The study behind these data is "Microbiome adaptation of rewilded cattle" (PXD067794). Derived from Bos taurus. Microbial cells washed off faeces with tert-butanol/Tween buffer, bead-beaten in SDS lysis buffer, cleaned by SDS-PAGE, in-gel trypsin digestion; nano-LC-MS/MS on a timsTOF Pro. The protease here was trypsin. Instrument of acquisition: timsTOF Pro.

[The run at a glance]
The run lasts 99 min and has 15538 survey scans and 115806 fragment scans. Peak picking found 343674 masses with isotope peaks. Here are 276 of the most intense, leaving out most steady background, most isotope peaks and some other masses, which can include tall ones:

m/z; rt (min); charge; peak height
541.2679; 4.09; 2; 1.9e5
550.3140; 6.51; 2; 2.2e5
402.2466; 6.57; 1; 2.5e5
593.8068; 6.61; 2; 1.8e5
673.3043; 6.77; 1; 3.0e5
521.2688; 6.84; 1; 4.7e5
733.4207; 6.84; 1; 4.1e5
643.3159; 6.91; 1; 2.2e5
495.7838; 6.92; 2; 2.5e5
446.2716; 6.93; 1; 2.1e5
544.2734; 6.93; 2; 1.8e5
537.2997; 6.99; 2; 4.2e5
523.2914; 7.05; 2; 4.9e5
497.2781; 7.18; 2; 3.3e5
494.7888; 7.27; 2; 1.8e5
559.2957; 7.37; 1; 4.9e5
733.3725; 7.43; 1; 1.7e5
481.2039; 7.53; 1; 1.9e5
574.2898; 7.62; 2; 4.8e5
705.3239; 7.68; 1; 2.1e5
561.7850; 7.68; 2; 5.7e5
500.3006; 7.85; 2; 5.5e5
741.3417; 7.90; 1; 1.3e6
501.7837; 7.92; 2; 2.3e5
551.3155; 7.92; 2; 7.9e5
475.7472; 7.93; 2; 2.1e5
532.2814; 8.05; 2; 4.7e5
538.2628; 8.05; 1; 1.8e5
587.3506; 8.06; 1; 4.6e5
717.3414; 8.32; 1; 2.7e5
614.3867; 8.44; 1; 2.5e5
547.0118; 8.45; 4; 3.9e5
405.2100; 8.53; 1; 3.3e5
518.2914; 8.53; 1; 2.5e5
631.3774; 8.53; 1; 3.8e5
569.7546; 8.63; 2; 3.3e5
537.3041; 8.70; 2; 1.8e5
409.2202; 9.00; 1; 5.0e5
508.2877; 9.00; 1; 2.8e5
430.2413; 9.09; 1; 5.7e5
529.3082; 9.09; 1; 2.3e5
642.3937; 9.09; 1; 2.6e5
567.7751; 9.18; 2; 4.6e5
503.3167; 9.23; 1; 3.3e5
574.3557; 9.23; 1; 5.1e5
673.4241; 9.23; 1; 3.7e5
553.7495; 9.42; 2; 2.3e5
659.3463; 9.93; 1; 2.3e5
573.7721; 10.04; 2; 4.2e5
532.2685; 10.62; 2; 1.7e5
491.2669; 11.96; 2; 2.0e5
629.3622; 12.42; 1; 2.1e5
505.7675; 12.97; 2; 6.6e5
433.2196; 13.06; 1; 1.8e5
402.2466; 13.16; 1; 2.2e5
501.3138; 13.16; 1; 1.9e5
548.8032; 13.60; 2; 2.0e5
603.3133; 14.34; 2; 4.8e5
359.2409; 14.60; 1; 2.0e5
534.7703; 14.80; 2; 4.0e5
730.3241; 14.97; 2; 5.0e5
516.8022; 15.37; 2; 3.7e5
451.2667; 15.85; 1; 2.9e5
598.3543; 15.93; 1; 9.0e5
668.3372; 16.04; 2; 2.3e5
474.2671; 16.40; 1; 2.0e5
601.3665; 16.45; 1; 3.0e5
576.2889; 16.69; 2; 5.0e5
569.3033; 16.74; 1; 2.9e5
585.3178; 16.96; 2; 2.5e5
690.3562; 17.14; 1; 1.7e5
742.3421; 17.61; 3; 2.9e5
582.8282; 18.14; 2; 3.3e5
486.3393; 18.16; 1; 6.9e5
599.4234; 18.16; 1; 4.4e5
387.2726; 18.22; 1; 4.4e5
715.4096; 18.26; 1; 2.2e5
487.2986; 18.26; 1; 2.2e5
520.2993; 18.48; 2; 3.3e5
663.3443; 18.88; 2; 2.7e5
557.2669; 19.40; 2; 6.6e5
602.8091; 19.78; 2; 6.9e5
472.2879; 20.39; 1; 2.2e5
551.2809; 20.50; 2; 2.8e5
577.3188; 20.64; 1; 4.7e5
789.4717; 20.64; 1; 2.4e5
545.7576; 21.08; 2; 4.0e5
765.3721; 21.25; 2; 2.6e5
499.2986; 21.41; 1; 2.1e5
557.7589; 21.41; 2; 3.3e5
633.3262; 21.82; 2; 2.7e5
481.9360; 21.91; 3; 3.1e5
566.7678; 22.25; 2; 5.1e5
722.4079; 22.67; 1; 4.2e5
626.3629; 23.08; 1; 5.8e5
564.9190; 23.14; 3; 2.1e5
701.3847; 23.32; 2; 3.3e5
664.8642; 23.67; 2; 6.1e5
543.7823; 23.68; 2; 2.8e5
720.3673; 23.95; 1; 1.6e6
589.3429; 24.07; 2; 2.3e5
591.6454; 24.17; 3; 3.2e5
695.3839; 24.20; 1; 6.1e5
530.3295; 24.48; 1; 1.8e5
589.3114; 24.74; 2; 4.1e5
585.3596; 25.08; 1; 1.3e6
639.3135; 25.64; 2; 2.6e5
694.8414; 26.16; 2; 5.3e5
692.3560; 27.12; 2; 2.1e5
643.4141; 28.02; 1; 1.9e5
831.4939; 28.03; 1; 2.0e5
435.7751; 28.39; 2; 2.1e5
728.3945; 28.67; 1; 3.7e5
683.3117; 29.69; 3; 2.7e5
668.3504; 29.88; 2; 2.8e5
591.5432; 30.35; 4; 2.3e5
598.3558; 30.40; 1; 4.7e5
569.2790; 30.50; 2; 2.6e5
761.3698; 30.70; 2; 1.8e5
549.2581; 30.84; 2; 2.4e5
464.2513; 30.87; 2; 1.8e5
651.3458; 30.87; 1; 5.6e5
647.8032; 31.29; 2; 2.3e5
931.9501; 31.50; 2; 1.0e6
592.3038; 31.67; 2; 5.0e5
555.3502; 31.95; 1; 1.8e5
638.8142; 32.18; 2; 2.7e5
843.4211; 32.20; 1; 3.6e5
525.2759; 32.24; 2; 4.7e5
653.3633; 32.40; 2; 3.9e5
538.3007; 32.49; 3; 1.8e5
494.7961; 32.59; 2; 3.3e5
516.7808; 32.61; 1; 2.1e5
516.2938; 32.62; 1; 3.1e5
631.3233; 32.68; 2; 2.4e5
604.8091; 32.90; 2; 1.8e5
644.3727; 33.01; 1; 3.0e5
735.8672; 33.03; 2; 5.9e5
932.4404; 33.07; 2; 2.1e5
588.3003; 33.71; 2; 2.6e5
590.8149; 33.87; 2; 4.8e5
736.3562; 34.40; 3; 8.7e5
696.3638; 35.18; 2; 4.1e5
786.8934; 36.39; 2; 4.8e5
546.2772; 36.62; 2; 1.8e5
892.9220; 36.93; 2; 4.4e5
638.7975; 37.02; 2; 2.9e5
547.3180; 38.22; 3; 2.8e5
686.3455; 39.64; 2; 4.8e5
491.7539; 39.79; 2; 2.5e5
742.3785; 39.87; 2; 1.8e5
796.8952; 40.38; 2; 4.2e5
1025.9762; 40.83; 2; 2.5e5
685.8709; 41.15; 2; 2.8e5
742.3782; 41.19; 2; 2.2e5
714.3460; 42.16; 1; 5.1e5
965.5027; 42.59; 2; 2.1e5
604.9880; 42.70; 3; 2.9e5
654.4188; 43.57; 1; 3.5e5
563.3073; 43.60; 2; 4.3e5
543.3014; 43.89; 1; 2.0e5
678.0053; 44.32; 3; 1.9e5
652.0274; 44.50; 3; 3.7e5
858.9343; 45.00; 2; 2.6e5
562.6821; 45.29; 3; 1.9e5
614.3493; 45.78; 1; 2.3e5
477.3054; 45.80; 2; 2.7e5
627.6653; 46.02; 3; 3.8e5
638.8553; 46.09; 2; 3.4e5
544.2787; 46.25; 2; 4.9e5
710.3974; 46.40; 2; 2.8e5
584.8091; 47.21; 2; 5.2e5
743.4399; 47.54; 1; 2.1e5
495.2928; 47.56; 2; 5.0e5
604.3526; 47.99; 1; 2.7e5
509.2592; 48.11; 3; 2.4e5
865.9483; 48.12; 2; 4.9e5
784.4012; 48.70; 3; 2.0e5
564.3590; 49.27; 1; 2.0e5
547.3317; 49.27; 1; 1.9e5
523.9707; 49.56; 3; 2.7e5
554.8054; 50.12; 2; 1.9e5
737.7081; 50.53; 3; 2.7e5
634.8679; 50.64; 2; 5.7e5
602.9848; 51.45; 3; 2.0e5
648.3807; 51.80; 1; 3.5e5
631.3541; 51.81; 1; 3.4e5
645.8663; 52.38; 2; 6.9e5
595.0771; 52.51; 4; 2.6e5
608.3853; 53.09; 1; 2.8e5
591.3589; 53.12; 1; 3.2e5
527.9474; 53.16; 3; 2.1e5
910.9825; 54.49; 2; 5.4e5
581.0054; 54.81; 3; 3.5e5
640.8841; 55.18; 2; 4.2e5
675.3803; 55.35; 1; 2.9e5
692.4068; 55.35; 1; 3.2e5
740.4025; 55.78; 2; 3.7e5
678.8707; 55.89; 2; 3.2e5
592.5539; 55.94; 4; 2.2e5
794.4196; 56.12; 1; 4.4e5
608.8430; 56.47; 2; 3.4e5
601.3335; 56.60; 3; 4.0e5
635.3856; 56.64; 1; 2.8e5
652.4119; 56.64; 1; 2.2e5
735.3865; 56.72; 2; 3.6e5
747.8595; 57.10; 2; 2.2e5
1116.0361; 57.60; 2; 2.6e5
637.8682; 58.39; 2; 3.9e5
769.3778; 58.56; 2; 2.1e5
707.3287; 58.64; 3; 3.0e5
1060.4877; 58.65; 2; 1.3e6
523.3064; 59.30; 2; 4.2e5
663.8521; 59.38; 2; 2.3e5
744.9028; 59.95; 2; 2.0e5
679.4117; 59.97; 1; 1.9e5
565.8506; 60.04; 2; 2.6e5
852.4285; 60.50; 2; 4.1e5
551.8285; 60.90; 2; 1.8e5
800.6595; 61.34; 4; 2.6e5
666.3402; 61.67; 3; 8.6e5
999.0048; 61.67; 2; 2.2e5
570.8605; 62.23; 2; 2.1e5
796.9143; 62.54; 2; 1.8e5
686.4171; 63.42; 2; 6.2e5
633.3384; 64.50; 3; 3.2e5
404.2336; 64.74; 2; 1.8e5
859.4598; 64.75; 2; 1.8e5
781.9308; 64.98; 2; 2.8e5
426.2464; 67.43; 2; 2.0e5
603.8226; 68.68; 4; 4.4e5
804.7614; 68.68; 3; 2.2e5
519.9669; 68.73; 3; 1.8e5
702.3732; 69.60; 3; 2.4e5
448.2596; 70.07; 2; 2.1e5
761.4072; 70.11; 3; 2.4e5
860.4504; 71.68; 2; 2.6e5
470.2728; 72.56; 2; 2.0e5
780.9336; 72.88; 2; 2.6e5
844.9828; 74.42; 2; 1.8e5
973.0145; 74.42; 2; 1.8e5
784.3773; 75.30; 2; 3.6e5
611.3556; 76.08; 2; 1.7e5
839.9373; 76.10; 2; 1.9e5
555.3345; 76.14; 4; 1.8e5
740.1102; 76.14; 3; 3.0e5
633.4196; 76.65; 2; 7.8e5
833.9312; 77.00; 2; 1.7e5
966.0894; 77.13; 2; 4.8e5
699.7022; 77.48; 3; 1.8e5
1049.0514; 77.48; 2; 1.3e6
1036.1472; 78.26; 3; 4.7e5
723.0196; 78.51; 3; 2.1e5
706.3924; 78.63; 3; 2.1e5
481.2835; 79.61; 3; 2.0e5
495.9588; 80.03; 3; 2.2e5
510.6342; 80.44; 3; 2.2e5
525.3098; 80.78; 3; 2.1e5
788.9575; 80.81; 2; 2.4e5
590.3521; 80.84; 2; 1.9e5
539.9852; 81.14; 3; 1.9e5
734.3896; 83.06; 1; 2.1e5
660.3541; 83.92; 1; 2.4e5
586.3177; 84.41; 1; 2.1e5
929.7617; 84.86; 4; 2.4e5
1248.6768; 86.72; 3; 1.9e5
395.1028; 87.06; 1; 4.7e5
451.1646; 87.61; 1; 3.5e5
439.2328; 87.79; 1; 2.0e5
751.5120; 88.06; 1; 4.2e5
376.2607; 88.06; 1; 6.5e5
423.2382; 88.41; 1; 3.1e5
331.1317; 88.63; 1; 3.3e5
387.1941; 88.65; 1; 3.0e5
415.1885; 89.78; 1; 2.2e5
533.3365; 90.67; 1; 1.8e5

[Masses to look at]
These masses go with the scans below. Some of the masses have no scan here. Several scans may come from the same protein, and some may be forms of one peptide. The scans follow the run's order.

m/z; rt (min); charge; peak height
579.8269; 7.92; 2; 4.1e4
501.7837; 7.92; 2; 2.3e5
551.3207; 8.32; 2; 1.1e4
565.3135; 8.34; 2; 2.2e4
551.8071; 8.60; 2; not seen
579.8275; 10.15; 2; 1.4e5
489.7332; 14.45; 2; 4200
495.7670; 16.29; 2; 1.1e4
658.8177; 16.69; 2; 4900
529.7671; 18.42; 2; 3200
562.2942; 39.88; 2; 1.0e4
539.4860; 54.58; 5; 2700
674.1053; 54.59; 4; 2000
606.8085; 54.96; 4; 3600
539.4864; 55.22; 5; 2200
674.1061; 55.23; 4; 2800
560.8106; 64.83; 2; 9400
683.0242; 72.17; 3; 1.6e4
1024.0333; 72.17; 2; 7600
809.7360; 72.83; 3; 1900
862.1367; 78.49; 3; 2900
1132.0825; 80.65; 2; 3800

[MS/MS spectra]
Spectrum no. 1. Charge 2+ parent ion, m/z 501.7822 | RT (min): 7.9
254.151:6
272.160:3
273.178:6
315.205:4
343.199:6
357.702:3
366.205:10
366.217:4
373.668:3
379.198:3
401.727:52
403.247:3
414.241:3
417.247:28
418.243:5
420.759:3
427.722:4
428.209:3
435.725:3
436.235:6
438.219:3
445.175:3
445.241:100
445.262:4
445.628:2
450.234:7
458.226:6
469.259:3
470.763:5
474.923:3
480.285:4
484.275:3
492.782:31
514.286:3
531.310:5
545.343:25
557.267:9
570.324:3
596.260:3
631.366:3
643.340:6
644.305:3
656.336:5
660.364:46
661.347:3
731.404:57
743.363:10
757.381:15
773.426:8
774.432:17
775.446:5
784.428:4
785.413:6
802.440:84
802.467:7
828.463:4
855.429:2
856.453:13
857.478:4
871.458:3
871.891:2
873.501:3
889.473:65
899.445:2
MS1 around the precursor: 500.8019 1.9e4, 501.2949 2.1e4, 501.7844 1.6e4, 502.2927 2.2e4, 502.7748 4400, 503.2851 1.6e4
Assigned peaks: 417.247 y4, 545.343 y5, 273.178 y5++, 660.364 y6, 731.404 y7, 366.205 y7++, 802.440 y8, 401.727 y8++, 889.473 y9, 445.241 y9++, 272.160 b3, 343.199 b4, 458.226 b5, 643.340 b7, 757.381 b8, 379.198 b8++, 856.453 b9, 784.428 y8-H2O, 785.413 y8-NH3, 871.458 y9-H2O, 436.235 y9-H2O++, 254.151 b3-H2O, 315.205 a4, 828.463 a9, 492.782 precursor-H2O++
First choice: LSAADKGNVK
Estimated probability: 0.99
Runners-up: none
From: Hemoglobin subunit alpha (HBA, P01966) (or a close relative)

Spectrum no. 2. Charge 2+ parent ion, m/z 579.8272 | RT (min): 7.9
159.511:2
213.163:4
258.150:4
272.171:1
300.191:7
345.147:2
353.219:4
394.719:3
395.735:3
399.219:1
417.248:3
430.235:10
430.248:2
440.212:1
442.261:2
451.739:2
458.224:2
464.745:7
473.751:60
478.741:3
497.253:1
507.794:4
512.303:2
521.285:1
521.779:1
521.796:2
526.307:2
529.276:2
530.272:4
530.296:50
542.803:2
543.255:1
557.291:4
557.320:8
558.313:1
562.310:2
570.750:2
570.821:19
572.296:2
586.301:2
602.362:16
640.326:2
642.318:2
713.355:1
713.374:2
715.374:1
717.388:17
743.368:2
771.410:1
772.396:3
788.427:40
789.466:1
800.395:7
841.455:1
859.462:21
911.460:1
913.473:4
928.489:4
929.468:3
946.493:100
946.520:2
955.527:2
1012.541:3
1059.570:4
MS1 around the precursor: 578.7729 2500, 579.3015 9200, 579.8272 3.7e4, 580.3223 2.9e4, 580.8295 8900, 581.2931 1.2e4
Against scan 1, the neutral mass is about 156.09 Da heavier. The two peak together, so the shorter may have broken off the longer in the ion source. Recurring here: scan 1's y4. Moved by the same mass: that scan's b8 to 913.473 (b9 here), b9 to 1012.541 (b10 here).
Assigned peaks: 417.248 y4, 602.362 y5, 717.388 y6, 788.427 y7, 394.719 y7++, 859.462 y8, 430.235 y8++, 946.493 y9, 473.751 y9++, 1059.570 y10, 530.296 y10++, 213.163 b2, 300.191 b3, 442.261 b5, 557.291 b6, 913.473 b9, 1012.541 b10, 771.410 y7-NH3, 841.455 y8-H2O, 928.489 y9-H2O, 929.468 y9-NH3, 464.745 y9-H2O++, 521.285 y10-H2O++, 521.779 y10-NH3++, 353.219 b4-H2O, 570.821 precursor-H2O++
First choice: VLSAADK[+57.0215]GNVK
Estimated probability: 0.75
Runners-up: something else 0.25
From: Hemoglobin subunit alpha (HBA, P01966) (or a close relative), if the peptide is right

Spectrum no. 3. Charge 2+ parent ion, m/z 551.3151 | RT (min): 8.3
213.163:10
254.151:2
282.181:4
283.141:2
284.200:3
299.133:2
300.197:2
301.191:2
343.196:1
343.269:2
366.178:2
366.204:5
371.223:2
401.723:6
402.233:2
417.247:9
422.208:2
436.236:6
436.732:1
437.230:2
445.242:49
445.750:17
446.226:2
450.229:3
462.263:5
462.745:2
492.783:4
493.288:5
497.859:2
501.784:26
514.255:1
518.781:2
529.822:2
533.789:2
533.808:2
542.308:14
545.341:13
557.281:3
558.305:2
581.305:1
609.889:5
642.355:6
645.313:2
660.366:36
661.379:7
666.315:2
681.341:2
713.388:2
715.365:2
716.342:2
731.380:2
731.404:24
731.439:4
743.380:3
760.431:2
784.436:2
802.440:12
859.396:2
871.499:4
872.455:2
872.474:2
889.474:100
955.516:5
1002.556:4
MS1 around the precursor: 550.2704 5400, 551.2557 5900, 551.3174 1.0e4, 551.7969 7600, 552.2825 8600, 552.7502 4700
Against scan 1, this peptide measures about 99.07 Da heavier. The peaks in common include that scan's y5, y6, y7, y7++, y8, y8++, y9 and y9++. Moved by the same mass: that scan's b3 to 371.223 (b4 here), b9 to 955.516 (b10 here).
Assigned peaks: 417.247 y4, 545.341 y5, 660.366 y6, 731.404 y7, 366.204 y7++, 802.440 y8, 401.723 y8++, 889.474 y9, 445.242 y9++, 1002.556 y10, 501.784 y10++, 213.163 b2, 300.197 b3, 371.223 b4, 343.196 b7++, 955.516 b10, 642.355 y6-H2O, 713.388 y7-H2O, 784.436 y8-H2O, 872.455 y9-NH3, 436.236 y9-H2O++, 436.732 y9-NH3++, 492.783 y10-H2O++, 282.181 b3-H2O, 542.308 precursor-H2O++
First choice: VLSAADKGNVK
Estimated probability: 0.99
Runners-up: none
From: Hemoglobin subunit alpha (HBA, P01966) (or a close relative)

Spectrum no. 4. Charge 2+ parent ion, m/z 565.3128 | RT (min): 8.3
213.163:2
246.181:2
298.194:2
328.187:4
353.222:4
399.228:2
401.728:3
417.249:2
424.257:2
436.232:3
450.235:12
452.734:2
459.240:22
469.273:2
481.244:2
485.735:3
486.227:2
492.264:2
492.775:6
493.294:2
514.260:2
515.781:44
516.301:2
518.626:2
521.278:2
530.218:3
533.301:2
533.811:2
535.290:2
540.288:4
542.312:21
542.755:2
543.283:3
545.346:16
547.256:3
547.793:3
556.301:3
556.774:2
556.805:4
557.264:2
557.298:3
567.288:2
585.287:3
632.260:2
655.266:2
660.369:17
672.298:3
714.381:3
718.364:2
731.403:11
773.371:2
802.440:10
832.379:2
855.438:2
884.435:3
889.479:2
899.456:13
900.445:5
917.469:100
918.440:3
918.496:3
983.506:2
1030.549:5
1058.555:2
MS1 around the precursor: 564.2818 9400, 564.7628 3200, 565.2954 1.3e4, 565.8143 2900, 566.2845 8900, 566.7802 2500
Compared with scan 3, the neutral mass is about 28.00 Da heavier. Shared peaks include that scan's b2, y4, y5, y6, y7, y8 and y8++. Moved by the same mass, divided by the ion's charge: that scan's b3 to 328.187, b4 to 399.228, b10 to 983.506, y9 to 917.469, y9++ to 459.240.
Assigned peaks: 246.181 y2, 417.249 y4, 545.346 y5, 660.369 y6, 731.403 y7, 802.440 y8, 401.728 y8++, 917.469 y9, 459.240 y9++, 1030.549 y10, 515.781 y10++, 213.163 b2, 328.187 b3, 399.228 b4, 585.287 b6, 884.435 b9, 983.506 b10, 492.264 b10++, 714.381 y7-NH3, 899.456 y9-H2O, 900.445 y9-NH3, 450.235 y9-H2O++, 567.288 b6-H2O, 557.298 a6, 556.301 precursor-H2O++, 556.805 precursor-NH3++
First choice: VLS[+27.9949]AADKGNVK
Estimated probability: 0.90
Runners-up: none
From: Hemoglobin subunit alpha (HBA, P01966) (or a close relative)

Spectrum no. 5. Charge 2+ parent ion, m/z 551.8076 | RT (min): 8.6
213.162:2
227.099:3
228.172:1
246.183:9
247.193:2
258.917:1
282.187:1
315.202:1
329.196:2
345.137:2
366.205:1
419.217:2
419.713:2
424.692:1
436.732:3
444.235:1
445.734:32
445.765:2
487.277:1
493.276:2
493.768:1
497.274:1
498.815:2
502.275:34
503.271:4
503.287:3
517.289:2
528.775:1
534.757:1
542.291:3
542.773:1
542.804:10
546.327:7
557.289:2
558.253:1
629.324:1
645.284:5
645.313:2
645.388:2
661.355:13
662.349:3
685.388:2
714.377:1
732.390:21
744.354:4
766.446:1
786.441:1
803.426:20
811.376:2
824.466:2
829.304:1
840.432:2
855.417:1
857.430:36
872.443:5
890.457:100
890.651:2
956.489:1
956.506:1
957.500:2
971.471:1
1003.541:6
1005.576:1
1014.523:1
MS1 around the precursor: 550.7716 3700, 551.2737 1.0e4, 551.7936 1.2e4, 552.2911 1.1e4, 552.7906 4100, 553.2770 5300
Compared with scan 3, the neutral mass is about 0.98 Da heavier. The peaks in common include that scan's b2. Shifted by that mass: that scan's b10 to 956.506, y5 to 546.327, y6 to 661.355, y7 to 732.390, y8 to 803.426.
Assigned peaks: 246.183 y2, 546.327 y5, 661.355 y6, 732.390 y7, 803.426 y8, 890.457 y9, 445.734 y9++, 1003.541 y10, 502.275 y10++, 213.162 b2, 557.289 b6, 685.388 b7, 857.430 b9, 956.506 b10, 228.172 y2-H2O, 714.377 y7-H2O, 872.443 y9-H2O, 436.732 y9-H2O++, 493.276 y10-H2O++, 493.768 y10-NH3++, 542.804 precursor-H2O++
First choice: VLSAADKGN[+0.9840]VK
Estimated probability: 0.99
Runners-up: none
From: Hemoglobin subunit alpha (HBA, P01966) (or a close relative)

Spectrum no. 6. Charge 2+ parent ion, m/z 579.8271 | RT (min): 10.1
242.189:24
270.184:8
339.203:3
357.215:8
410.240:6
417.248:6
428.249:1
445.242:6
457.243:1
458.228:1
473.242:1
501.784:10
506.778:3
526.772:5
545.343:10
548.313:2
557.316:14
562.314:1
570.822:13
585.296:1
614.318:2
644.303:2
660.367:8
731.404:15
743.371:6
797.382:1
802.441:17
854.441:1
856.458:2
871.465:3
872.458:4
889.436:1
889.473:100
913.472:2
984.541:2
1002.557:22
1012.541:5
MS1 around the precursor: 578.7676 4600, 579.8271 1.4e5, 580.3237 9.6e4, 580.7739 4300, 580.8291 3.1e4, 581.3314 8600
Relative to scan 3, the neutral mass is about 57.02 Da heavier. Recurring here: that scan's y5, y6, y7, y8, y9, y9++, y10 and y10++. Shifted by that mass: that scan's b2 to 270.184, b3 to 357.215, b4 to 428.249, b10 to 1012.541.
Assigned peaks: 417.248 y4, 545.343 y5, 660.367 y6, 731.404 y7, 802.441 y8, 889.473 y9, 445.242 y9++, 1002.557 y10, 501.784 y10++, 270.184 b2, 357.215 b3, 428.249 b4, 614.318 b6, 913.472 b9, 457.243 b9++, 1012.541 b10, 506.778 b10++, 871.465 y9-H2O, 872.458 y9-NH3, 984.541 y10-H2O, 339.203 b3-H2O, 410.240 b4-H2O, 242.189 a2, 570.822 precursor-H2O++
First choice: [+57.0215]-VLSAADKGNVK
Estimated probability: 0.60
Runners-up: something else 0.40
From: Hemoglobin subunit alpha (HBA, P01966) (or a close relative), if the peptide is right

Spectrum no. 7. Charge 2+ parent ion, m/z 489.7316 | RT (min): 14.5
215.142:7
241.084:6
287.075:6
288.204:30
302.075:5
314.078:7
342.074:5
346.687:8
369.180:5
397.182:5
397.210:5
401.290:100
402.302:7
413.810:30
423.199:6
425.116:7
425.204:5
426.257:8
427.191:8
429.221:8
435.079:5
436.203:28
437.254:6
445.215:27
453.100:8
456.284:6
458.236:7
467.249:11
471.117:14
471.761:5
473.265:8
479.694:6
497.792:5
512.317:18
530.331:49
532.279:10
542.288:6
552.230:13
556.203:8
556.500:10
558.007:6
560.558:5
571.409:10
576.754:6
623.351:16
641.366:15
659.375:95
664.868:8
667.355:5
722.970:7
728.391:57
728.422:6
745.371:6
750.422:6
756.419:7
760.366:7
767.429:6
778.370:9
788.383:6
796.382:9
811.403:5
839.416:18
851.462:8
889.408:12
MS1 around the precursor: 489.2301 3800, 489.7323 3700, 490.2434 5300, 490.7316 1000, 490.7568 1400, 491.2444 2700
Assigned peaks: 288.204 y2, 401.290 y3, 530.331 y4, 425.204 y7++, 512.317 y4-H2O
First choice: EM[+15.9949]DGELLR
Estimated probability: 0.40
Runners-up: something else 0.60
From: Lebercilin-like protein (LCA5L, A7E3D8), if the peptide is right

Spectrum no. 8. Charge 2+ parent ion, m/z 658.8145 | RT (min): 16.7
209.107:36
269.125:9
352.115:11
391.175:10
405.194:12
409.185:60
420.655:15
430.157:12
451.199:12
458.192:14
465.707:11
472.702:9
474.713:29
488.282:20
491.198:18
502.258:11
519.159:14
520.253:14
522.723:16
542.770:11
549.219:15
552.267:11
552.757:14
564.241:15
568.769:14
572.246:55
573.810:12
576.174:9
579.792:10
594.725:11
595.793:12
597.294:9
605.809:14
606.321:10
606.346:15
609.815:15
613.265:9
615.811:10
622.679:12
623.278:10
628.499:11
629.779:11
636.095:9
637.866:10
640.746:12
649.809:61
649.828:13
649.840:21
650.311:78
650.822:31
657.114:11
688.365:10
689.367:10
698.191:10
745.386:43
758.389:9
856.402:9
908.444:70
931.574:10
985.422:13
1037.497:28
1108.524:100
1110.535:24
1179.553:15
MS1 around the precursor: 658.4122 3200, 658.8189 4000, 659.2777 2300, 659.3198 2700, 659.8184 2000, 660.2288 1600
Assigned peaks: 488.282 y4, 688.365 y6, 745.386 y7, 908.444 y8, 1037.497 y9, 1108.524 y10, 1179.553 y11, 209.107 b2, 409.185 b4, 572.246 b5, 391.175 b4-H2O, 649.809 precursor-H2O++, 650.311 precursor-NH3++
First choice: HAAEYGAEALER
Estimated probability: 0.99
Runners-up: none
From: Hemoglobin subunit alpha (HBA, P01966) (or a close relative)

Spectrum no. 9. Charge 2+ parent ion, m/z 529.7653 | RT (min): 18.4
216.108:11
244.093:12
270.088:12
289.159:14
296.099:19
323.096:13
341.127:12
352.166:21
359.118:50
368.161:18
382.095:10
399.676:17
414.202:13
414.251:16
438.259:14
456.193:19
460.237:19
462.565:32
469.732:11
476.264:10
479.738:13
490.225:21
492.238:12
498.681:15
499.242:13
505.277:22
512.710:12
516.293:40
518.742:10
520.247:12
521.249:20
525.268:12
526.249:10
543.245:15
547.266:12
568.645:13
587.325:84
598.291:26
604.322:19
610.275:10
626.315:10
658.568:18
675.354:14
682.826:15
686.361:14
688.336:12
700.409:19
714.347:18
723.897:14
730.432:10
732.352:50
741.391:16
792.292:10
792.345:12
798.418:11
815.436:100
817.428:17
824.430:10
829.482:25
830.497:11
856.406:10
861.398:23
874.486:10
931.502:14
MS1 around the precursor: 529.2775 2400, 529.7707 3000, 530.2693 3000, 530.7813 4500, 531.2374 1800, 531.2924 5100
Assigned peaks: 289.159 y2, 516.293 y4, 587.325 y5, 700.409 y6, 815.436 y7, 244.093 b2, 359.118 b3, 543.245 b5, 798.418 y7-NH3, 521.249 precursor-NH3++
First choice: [+57.0215]-GEDLANINR
Estimated probability: 0.70
Runners-up: something else 0.30
From: Alpha-2-antiplasmin (SERPINF2, P28800), if the peptide is right

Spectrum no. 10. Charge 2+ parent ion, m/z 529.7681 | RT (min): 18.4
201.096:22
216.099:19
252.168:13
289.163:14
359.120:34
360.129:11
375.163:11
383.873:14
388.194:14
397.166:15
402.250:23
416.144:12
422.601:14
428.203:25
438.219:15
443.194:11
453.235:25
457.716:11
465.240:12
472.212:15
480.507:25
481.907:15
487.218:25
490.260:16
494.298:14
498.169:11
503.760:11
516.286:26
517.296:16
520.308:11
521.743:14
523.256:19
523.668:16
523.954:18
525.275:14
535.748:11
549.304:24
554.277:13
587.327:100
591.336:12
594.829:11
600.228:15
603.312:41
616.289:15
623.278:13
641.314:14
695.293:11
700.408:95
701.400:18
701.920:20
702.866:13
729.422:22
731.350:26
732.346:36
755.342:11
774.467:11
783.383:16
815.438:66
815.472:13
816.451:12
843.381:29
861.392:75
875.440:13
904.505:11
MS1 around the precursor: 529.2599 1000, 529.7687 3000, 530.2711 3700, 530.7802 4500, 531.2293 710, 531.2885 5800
Assigned peaks: 289.163 y2, 402.250 y3, 516.286 y4, 587.327 y5, 700.408 y6, 815.438 y7, 359.120 b3, 472.212 b4, 216.099 a2
First choice: [+57.0215]-GEDLANINR
Estimated probability: 0.70
Runners-up: something else 0.30
From: Alpha-2-antiplasmin (SERPINF2, P28800), if the peptide is right

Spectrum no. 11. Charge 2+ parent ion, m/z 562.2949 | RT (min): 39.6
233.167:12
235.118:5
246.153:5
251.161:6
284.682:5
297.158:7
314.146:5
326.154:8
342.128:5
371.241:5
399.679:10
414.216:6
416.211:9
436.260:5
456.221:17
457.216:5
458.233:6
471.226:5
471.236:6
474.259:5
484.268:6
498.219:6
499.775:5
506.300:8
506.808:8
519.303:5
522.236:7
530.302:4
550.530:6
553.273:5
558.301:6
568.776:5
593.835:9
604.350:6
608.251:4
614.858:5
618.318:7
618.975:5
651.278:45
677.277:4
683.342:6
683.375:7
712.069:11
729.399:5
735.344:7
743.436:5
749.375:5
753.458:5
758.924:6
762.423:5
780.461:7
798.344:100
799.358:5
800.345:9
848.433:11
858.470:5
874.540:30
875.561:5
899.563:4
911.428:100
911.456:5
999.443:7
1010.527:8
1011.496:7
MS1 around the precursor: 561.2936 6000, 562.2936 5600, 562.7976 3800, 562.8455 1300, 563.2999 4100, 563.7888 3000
Assigned peaks: 246.153 y2, 522.236 y4, 651.278 y5, 798.344 y6, 399.679 y6++, 911.428 y7, 456.221 y7++, 458.233 y4-CH4SO
First choice: IVLFEM[+15.9949]EAR
Estimated probability: 0.99
Runners-up: none
From: Copine-3 (CPNE3, A5PJY9)

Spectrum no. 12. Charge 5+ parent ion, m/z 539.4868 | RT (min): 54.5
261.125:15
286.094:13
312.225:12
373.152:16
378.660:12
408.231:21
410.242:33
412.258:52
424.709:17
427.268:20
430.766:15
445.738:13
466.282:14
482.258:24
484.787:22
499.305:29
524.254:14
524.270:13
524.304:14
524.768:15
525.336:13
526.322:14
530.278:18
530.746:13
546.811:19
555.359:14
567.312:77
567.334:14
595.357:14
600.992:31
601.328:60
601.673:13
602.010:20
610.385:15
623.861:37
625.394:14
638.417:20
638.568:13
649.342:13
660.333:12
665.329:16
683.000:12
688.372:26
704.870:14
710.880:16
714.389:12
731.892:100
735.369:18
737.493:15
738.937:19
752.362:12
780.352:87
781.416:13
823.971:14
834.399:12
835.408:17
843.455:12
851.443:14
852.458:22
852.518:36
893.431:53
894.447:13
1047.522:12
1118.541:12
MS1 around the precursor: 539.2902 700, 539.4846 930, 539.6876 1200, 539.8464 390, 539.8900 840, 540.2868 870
Assigned peaks: 610.385 y4, 466.282 y7++, 567.312 y9++, 623.861 y10++, 688.372 y11++, 731.892 y12++, 852.458 y15++, 600.992 y16+++, 665.329 b6, 780.352 b7, 893.431 b8, 1047.522 b10, 524.254 b10++, 1118.541 b11, 843.455 y15-H2O++, 601.328 y16+++ isotope
First choice: AVEHLDDLPGALSELSDLHAH[+57.0215]KLR
Estimated probability: 0.40
Runners-up: AVEHLDDLPGALSELSDLHAHK[+57.0215]LR 0.20; AVEHLDDLPGALSELSDLH[+57.0215]AHKLR 0.10; something else 0.30
From: Hemoglobin subunit alpha (HBA, P01966) (or a close relative), if the peptide is right

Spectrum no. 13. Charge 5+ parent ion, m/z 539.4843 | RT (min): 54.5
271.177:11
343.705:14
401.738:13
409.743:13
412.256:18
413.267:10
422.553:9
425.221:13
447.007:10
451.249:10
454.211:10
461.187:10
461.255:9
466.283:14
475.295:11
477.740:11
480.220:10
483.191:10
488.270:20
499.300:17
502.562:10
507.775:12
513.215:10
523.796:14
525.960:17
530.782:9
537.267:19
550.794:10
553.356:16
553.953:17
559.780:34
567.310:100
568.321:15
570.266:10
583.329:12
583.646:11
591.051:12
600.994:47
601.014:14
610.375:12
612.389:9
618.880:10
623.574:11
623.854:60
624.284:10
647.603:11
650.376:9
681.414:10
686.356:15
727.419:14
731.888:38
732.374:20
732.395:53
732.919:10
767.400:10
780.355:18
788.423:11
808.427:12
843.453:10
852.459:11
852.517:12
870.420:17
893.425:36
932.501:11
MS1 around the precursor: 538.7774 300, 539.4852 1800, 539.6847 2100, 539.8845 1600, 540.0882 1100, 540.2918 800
Assigned peaks: 610.375 y4, 681.414 y5, 409.743 y6++, 466.283 y7++, 523.796 y8++, 567.310 y9++, 623.854 y10++, 731.888 y12++, 488.270 y12+++, 788.423 y13++, 525.960 y13+++, 852.459 y15++, 600.994 y16+++, 780.355 b7, 893.425 b8, 559.780 b11++, 271.177 y2-NH3, 843.453 y15-H2O++, 732.395 y12++ isotope
First choice: AVEHLDDLPGALSELSDLHAH[+57.0215]KLR
Estimated probability: 0.20
Runners-up: AVEHLDDLPGALSELSDLHAHK[+57.0215]LR 0.10; something else 0.70
From: Hemoglobin subunit alpha (HBA, P01966) (or a close relative), if the peptide is right

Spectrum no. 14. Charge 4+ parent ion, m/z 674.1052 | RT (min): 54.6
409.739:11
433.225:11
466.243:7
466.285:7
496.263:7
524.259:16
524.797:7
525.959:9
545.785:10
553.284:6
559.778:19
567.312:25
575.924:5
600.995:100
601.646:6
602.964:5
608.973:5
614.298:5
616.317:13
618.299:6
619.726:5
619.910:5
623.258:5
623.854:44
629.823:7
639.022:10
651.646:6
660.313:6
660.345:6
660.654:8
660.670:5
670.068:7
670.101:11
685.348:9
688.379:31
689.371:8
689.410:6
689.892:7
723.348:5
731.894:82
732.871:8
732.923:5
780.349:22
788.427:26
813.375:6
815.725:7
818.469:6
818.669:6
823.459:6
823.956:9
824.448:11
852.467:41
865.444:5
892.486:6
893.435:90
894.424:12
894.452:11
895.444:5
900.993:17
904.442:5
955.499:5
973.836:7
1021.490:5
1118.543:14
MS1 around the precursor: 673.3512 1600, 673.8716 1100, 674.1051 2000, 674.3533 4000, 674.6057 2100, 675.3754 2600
Assigned peaks: 818.469 y6, 409.739 y6++, 466.285 y7++, 567.312 y9++, 623.854 y10++, 688.379 y11++, 731.894 y12++, 788.427 y13++, 525.959 y13+++, 823.956 y14++, 852.467 y15++, 900.993 y16++, 600.995 y16+++, 780.349 b7, 893.435 b8, 524.259 b10++, 1118.543 b11, 559.778 b11++, 616.317 b12++, 892.486 y16-NH3++, 865.444 a8
First choice: AVEHLDDLPGALSELSDLHAH[+57.0215]KLR
Estimated probability: 0.15
Runners-up: AVEHLDDLPGALSELSDLH[+57.0215]AHKLR 0.15; AVEHLDDLPGALSELSDLHAHK[+57.0215]LR 0.10; something else 0.60
From: Hemoglobin subunit alpha (HBA, P01966) (or a close relative), if the peptide is right

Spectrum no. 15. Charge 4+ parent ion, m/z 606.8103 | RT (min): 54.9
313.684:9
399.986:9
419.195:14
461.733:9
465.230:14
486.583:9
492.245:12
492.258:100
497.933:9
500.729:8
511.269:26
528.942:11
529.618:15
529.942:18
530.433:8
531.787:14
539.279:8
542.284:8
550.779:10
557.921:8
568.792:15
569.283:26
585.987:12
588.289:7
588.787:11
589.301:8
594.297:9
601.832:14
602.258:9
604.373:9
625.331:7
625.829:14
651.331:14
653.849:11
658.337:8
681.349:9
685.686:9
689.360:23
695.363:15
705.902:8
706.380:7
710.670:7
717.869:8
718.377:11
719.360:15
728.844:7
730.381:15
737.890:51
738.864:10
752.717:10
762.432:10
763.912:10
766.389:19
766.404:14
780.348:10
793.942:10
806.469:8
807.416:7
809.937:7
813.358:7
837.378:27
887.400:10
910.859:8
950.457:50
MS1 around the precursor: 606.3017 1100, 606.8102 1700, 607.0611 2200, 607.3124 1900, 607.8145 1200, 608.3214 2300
Assigned peaks: 807.416 y7, 568.792 y10++, 625.331 y11++, 689.360 y13++, 737.890 y14++, 492.258 y14+++, 837.378 b7, 419.195 b7++, 950.457 b8, 588.289 b11++
First choice: AVEH[+57.0215]LDDLPGALSELSDLHAHK
Estimated probability: 0.15
Runners-up: [+57.0215]-AVEHLDDLPGALSELSDLHAHK 0.15; something else 0.70
From: Hemoglobin subunit alpha (HBA, P01966) (or a close relative), if the peptide is right

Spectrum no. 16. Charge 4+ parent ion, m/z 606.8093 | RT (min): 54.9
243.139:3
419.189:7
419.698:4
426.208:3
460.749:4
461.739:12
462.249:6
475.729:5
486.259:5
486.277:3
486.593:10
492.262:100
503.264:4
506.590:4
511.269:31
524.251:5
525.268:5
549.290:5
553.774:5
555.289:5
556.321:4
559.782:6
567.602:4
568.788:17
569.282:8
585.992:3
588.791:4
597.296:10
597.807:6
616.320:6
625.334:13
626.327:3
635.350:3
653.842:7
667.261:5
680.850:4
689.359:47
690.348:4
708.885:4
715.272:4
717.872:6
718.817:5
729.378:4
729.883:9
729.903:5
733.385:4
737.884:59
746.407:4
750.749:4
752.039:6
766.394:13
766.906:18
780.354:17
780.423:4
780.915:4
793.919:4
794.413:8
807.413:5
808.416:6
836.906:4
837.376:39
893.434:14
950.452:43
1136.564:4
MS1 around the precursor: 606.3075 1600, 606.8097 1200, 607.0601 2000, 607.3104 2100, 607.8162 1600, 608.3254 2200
Assigned peaks: 492.262 y4, 807.413 y7, 460.749 y8++, 525.268 y9++, 1136.564 y10, 568.788 y10++, 625.334 y11++, 689.359 y13++, 737.884 y14++, 794.413 y15++, 837.376 b7, 419.189 b7++, 950.452 b8, 475.729 b8++, 524.251 b9++, 559.782 y10-H2O++, 616.320 y11-H2O++, 680.850 y13-NH3++, 729.378 y14-NH3++
First choice: [+57.0215]-AVEHLDDLPGALSELSDLHAHK
Estimated probability: 0.20
Runners-up: AVEH[+57.0215]LDDLPGALSELSDLHAHK 0.10; something else 0.70
From: Hemoglobin subunit alpha (HBA, P01966) (or a close relative), if the peptide is right

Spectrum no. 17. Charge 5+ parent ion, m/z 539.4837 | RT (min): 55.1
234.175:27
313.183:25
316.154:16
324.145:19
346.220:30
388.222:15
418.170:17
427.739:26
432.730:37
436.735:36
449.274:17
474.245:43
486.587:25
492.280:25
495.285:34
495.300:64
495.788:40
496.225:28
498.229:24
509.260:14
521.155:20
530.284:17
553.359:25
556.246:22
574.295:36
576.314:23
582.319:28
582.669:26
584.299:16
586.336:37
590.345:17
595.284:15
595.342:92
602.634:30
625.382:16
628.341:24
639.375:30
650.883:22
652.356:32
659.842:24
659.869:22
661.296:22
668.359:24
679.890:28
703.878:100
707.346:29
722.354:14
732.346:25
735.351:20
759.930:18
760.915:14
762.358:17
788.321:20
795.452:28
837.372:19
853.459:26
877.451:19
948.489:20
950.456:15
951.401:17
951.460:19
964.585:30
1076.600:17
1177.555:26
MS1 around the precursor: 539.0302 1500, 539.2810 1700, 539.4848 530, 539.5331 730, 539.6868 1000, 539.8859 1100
Assigned peaks: 553.359 y4, 495.285 y8++, 1076.600 y9, 595.342 y10++, 659.869 y11++, 759.930 y13++, 795.452 y14++, 722.354 b6, 837.372 b7, 950.456 b8, 530.284 y9-NH3++, 586.336 y10-H2O++, 495.788 y8++ isotope
First choice: [+57.0215]-AVEHLDDLPGALSELSDLHAHKLR
Estimated probability: 0.20
Runners-up: AVEH[+57.0215]LDDLPGALSELSDLHAHKLR 0.10; something else 0.70
From: Hemoglobin subunit alpha (HBA, P01966) (or a close relative), if the peptide is right

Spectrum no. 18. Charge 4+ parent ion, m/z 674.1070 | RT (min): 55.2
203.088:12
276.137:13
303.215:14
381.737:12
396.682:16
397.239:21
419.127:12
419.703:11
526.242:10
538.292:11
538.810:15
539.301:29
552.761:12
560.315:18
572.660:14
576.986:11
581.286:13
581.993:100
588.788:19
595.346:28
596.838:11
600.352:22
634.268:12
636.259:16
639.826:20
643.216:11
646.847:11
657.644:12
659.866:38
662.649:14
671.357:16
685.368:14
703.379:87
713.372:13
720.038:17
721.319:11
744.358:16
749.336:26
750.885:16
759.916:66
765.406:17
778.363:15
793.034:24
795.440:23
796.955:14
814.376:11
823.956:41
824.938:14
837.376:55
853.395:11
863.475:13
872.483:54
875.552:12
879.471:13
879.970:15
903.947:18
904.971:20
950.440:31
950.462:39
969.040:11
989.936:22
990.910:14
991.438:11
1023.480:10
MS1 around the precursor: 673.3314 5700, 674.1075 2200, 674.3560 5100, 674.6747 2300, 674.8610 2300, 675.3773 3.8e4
Assigned peaks: none
First choice: no reliable match

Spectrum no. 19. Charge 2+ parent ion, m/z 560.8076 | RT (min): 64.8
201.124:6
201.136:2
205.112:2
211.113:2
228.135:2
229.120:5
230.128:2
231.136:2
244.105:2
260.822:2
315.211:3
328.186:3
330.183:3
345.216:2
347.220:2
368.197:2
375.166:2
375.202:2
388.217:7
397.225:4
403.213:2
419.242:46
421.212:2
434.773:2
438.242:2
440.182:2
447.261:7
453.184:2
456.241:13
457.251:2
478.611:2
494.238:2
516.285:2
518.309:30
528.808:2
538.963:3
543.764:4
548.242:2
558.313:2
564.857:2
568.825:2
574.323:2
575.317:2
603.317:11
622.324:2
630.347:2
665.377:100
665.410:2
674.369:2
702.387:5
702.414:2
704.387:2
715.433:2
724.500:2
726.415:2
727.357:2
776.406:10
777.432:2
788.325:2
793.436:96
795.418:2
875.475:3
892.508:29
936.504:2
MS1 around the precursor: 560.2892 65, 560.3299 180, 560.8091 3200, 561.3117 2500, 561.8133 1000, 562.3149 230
Assigned peaks: 419.242 y3, 518.309 y4, 665.377 y5, 793.436 y6, 397.225 y6++, 892.508 y7, 229.120 b2, 328.186 b3, 456.241 b4, 603.317 b5, 702.387 b6, 776.406 y6-NH3, 875.475 y7-NH3, 438.242 b4-H2O, 201.124 a2, 575.317 a5, 228.135 internal VQ, 375.202 internal VQF
First choice: DIVQFVPFR
Estimated probability: 0.90
Runners-up: none
From: Copine-3 (CPNE3, A5PJY9)

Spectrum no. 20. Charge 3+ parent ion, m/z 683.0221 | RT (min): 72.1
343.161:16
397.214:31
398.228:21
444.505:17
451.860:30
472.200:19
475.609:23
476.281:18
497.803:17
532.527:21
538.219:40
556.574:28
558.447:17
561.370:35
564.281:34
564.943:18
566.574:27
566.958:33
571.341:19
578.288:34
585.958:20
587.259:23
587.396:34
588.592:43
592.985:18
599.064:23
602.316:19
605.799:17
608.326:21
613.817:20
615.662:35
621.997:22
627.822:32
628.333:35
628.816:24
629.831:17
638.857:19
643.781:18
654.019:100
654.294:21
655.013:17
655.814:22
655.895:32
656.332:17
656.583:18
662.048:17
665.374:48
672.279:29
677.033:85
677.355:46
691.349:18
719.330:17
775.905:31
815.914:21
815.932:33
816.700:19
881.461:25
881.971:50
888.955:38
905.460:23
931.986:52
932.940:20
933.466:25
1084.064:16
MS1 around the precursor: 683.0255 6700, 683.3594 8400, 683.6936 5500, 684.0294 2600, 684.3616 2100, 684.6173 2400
Assigned peaks: 665.374 y5, 638.857 y10++, 881.461 y15++, 931.986 y16++, 343.161 b4, 472.200 b5, 672.279 b7, 578.288 b11++, 627.822 b12++, 881.971 y15++ isotope
First choice: SPTGEEAVRDIVQFVPFR
Estimated probability: 0.99
Runners-up: none
From: Copine-3 (CPNE3, A5PJY9)

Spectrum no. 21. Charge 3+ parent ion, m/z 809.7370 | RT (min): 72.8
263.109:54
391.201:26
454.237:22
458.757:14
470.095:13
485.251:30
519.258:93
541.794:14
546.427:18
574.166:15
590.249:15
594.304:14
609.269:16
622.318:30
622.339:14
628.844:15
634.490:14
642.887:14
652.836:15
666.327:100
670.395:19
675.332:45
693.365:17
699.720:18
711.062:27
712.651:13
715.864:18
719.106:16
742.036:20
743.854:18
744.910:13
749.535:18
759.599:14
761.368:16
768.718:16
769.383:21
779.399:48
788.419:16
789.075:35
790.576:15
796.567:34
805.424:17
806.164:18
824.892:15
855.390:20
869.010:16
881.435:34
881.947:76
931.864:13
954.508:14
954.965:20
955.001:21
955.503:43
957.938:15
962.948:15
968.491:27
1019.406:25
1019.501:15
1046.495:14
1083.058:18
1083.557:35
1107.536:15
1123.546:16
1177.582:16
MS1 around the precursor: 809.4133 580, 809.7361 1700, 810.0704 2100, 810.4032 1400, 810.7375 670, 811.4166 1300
Assigned peaks: 263.109 y2, 391.201 y3, 519.258 y5, 666.327 y6, 779.399 y7, 454.237 y8++, 1123.546 y10, 652.836 b11++, 824.892 b14++, 881.435 b15++, 954.965 b16++, 1083.058 b19++, 1019.501 y9-NH3, 769.383 b7-H2O, 1083.557 b19++ isotope
First choice: GFPIKEDFLEQSEQLFGAKPM[+15.9949]
Estimated probability: 0.80
Runners-up: something else 0.20
From: Alpha-2-antiplasmin (SERPINF2, P28800), if the peptide is right

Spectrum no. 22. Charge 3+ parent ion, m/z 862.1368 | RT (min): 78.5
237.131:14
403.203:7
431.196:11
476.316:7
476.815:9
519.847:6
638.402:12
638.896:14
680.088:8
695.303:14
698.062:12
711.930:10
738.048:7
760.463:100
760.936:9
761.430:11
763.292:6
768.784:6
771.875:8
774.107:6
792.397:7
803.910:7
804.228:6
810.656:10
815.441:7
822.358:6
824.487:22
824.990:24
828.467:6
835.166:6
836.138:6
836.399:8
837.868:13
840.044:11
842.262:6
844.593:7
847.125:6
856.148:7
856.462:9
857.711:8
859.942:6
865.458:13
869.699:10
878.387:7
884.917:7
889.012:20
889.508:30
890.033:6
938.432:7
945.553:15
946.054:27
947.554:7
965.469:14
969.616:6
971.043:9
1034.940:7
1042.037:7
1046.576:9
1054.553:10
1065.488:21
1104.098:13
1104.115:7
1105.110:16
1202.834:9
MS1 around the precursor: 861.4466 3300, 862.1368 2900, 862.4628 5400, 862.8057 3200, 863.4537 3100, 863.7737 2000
Assigned peaks: 476.316 y8++, 638.402 y12++, 711.930 y13++, 760.463 y14++, 824.487 y15++, 889.012 y16++, 945.553 y17++, 1046.576 y18++, 1104.098 y19++, 695.303 b5, 1065.488 b8, 856.148 precursor-H2O+++, 856.462 precursor-NH3+++, 824.990 y15++ isotope, 889.508 y16++ isotope, 946.054 y17++ isotope
First choice: TYLDW[+15.9949]LEQPFPGAVPSLRPLLR
Estimated probability: 0.40
Runners-up: something else 0.60
From: Membrane-bound acylglycerophosphatidylinositol O-acyltransferase MBOAT7 (MBOAT7, Q0VCY6), if the peptide is right

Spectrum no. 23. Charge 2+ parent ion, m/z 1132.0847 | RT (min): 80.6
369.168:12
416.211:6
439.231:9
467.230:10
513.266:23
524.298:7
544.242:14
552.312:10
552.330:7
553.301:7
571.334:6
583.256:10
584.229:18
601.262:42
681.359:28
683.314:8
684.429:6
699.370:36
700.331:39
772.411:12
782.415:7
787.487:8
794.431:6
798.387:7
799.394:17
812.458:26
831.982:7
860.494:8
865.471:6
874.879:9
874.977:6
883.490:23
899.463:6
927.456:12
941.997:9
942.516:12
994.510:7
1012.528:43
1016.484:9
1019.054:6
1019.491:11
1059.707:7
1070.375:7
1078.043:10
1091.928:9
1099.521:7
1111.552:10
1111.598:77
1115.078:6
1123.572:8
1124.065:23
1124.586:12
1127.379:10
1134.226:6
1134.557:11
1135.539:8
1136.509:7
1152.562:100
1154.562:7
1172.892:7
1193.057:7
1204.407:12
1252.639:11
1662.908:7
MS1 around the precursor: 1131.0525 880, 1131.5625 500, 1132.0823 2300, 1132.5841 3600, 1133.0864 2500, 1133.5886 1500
Assigned peaks: 544.242 y4, 601.262 y5, 700.331 y6, 799.394 y7, 927.456 y8, 1152.562 y10, 513.266 b5, 699.370 b7, 812.458 b8, 883.490 b9, 1012.528 b10, 1111.598 b11, 1662.908 b16, 583.256 y5-H2O, 584.229 y5-NH3, 683.314 y6-NH3, 1134.557 y10-H2O, 1135.539 y10-NH3, 681.359 b7-H2O, 794.431 b8-H2O, 865.471 b9-H2O, 994.510 b10-H2O, 1123.572 precursor-NH3++, 467.230 internal VGYF, 552.312 internal PQQVV
First choice: EALAQSVLAEVPQQVVGYFNT
Estimated probability: 0.99
Runners-up: none
From: Copine-3 (CPNE3, A5PJY9)

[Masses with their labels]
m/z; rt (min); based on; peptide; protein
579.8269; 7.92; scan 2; VLSAADK[+57.0215]GNVK (uncertain); HBA (or a close relative), if the peptide is right
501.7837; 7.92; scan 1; LSAADKGNVK; HBA (or a close relative)
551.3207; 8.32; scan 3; VLSAADKGNVK; HBA (or a close relative)
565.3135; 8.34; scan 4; VLS[+27.9949]AADKGNVK; HBA (or a close relative)
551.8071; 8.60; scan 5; VLSAADKGN[+0.9840]VK; HBA (or a close relative)
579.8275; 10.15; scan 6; [+57.0215]-VLSAADKGNVK (uncertain); HBA (or a close relative), if the peptide is right
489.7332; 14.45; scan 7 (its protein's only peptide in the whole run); EM[+15.9949]DGELLR (only a guess); LCA5L, if the peptide is right (rests on one peptide)
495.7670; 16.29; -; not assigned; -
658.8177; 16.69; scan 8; HAAEYGAEALER; HBA (or a close relative)
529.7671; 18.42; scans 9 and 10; [+57.0215]-GEDLANINR (uncertain); SERPINF2, if the peptide is right
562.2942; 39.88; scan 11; IVLFEM[+15.9949]EAR; CPNE3
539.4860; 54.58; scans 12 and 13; AVEHLDDLPGALSELSDLHAH[+57.0215]KLR (only a guess); HBA (or a close relative), if the peptide is right
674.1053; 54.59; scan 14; AVEHLDDLPGALSELSDLHAH[+57.0215]KLR (only a guess); HBA (or a close relative), if the peptide is right
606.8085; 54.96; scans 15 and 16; [+57.0215]-AVEHLDDLPGALSELSDLHAHK (only a guess); HBA (or a close relative), if the peptide is right
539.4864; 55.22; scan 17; [+57.0215]-AVEHLDDLPGALSELSDLHAHKLR (only a guess); HBA (or a close relative), if the peptide is right
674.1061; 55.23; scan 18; not assigned; -
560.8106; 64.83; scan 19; DIVQFVPFR; CPNE3
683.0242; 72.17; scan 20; SPTGEEAVRDIVQFVPFR; CPNE3
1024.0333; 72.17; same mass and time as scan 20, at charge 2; SPTGEEAVRDIVQFVPFR; CPNE3
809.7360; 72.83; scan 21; GFPIKEDFLEQSEQLFGAKPM[+15.9949] (uncertain); SERPINF2, if the peptide is right
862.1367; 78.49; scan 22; TYLDW[+15.9949]LEQPFPGAVPSLRPLLR (only a guess); MBOAT7, if the peptide is right
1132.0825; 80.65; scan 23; EALAQSVLAEVPQQVVGYFNT; CPNE3

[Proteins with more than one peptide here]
- Scans 1, 3, 4, 5 and 8: 3 peptides of Hemoglobin subunit alpha (HBA, P01966). These scans cover residues 2-12 and 21-32 of its 142 residues. Scans 2, 6, 12, 13, 14, 15, 16 and 17 may belong here too.
- Scans 11, 19, 20 and 23: 4 peptides of Copine-3 (CPNE3, A5PJY9). These scans cover residues 140-148, 476-493 and 501-521 of its 533 residues.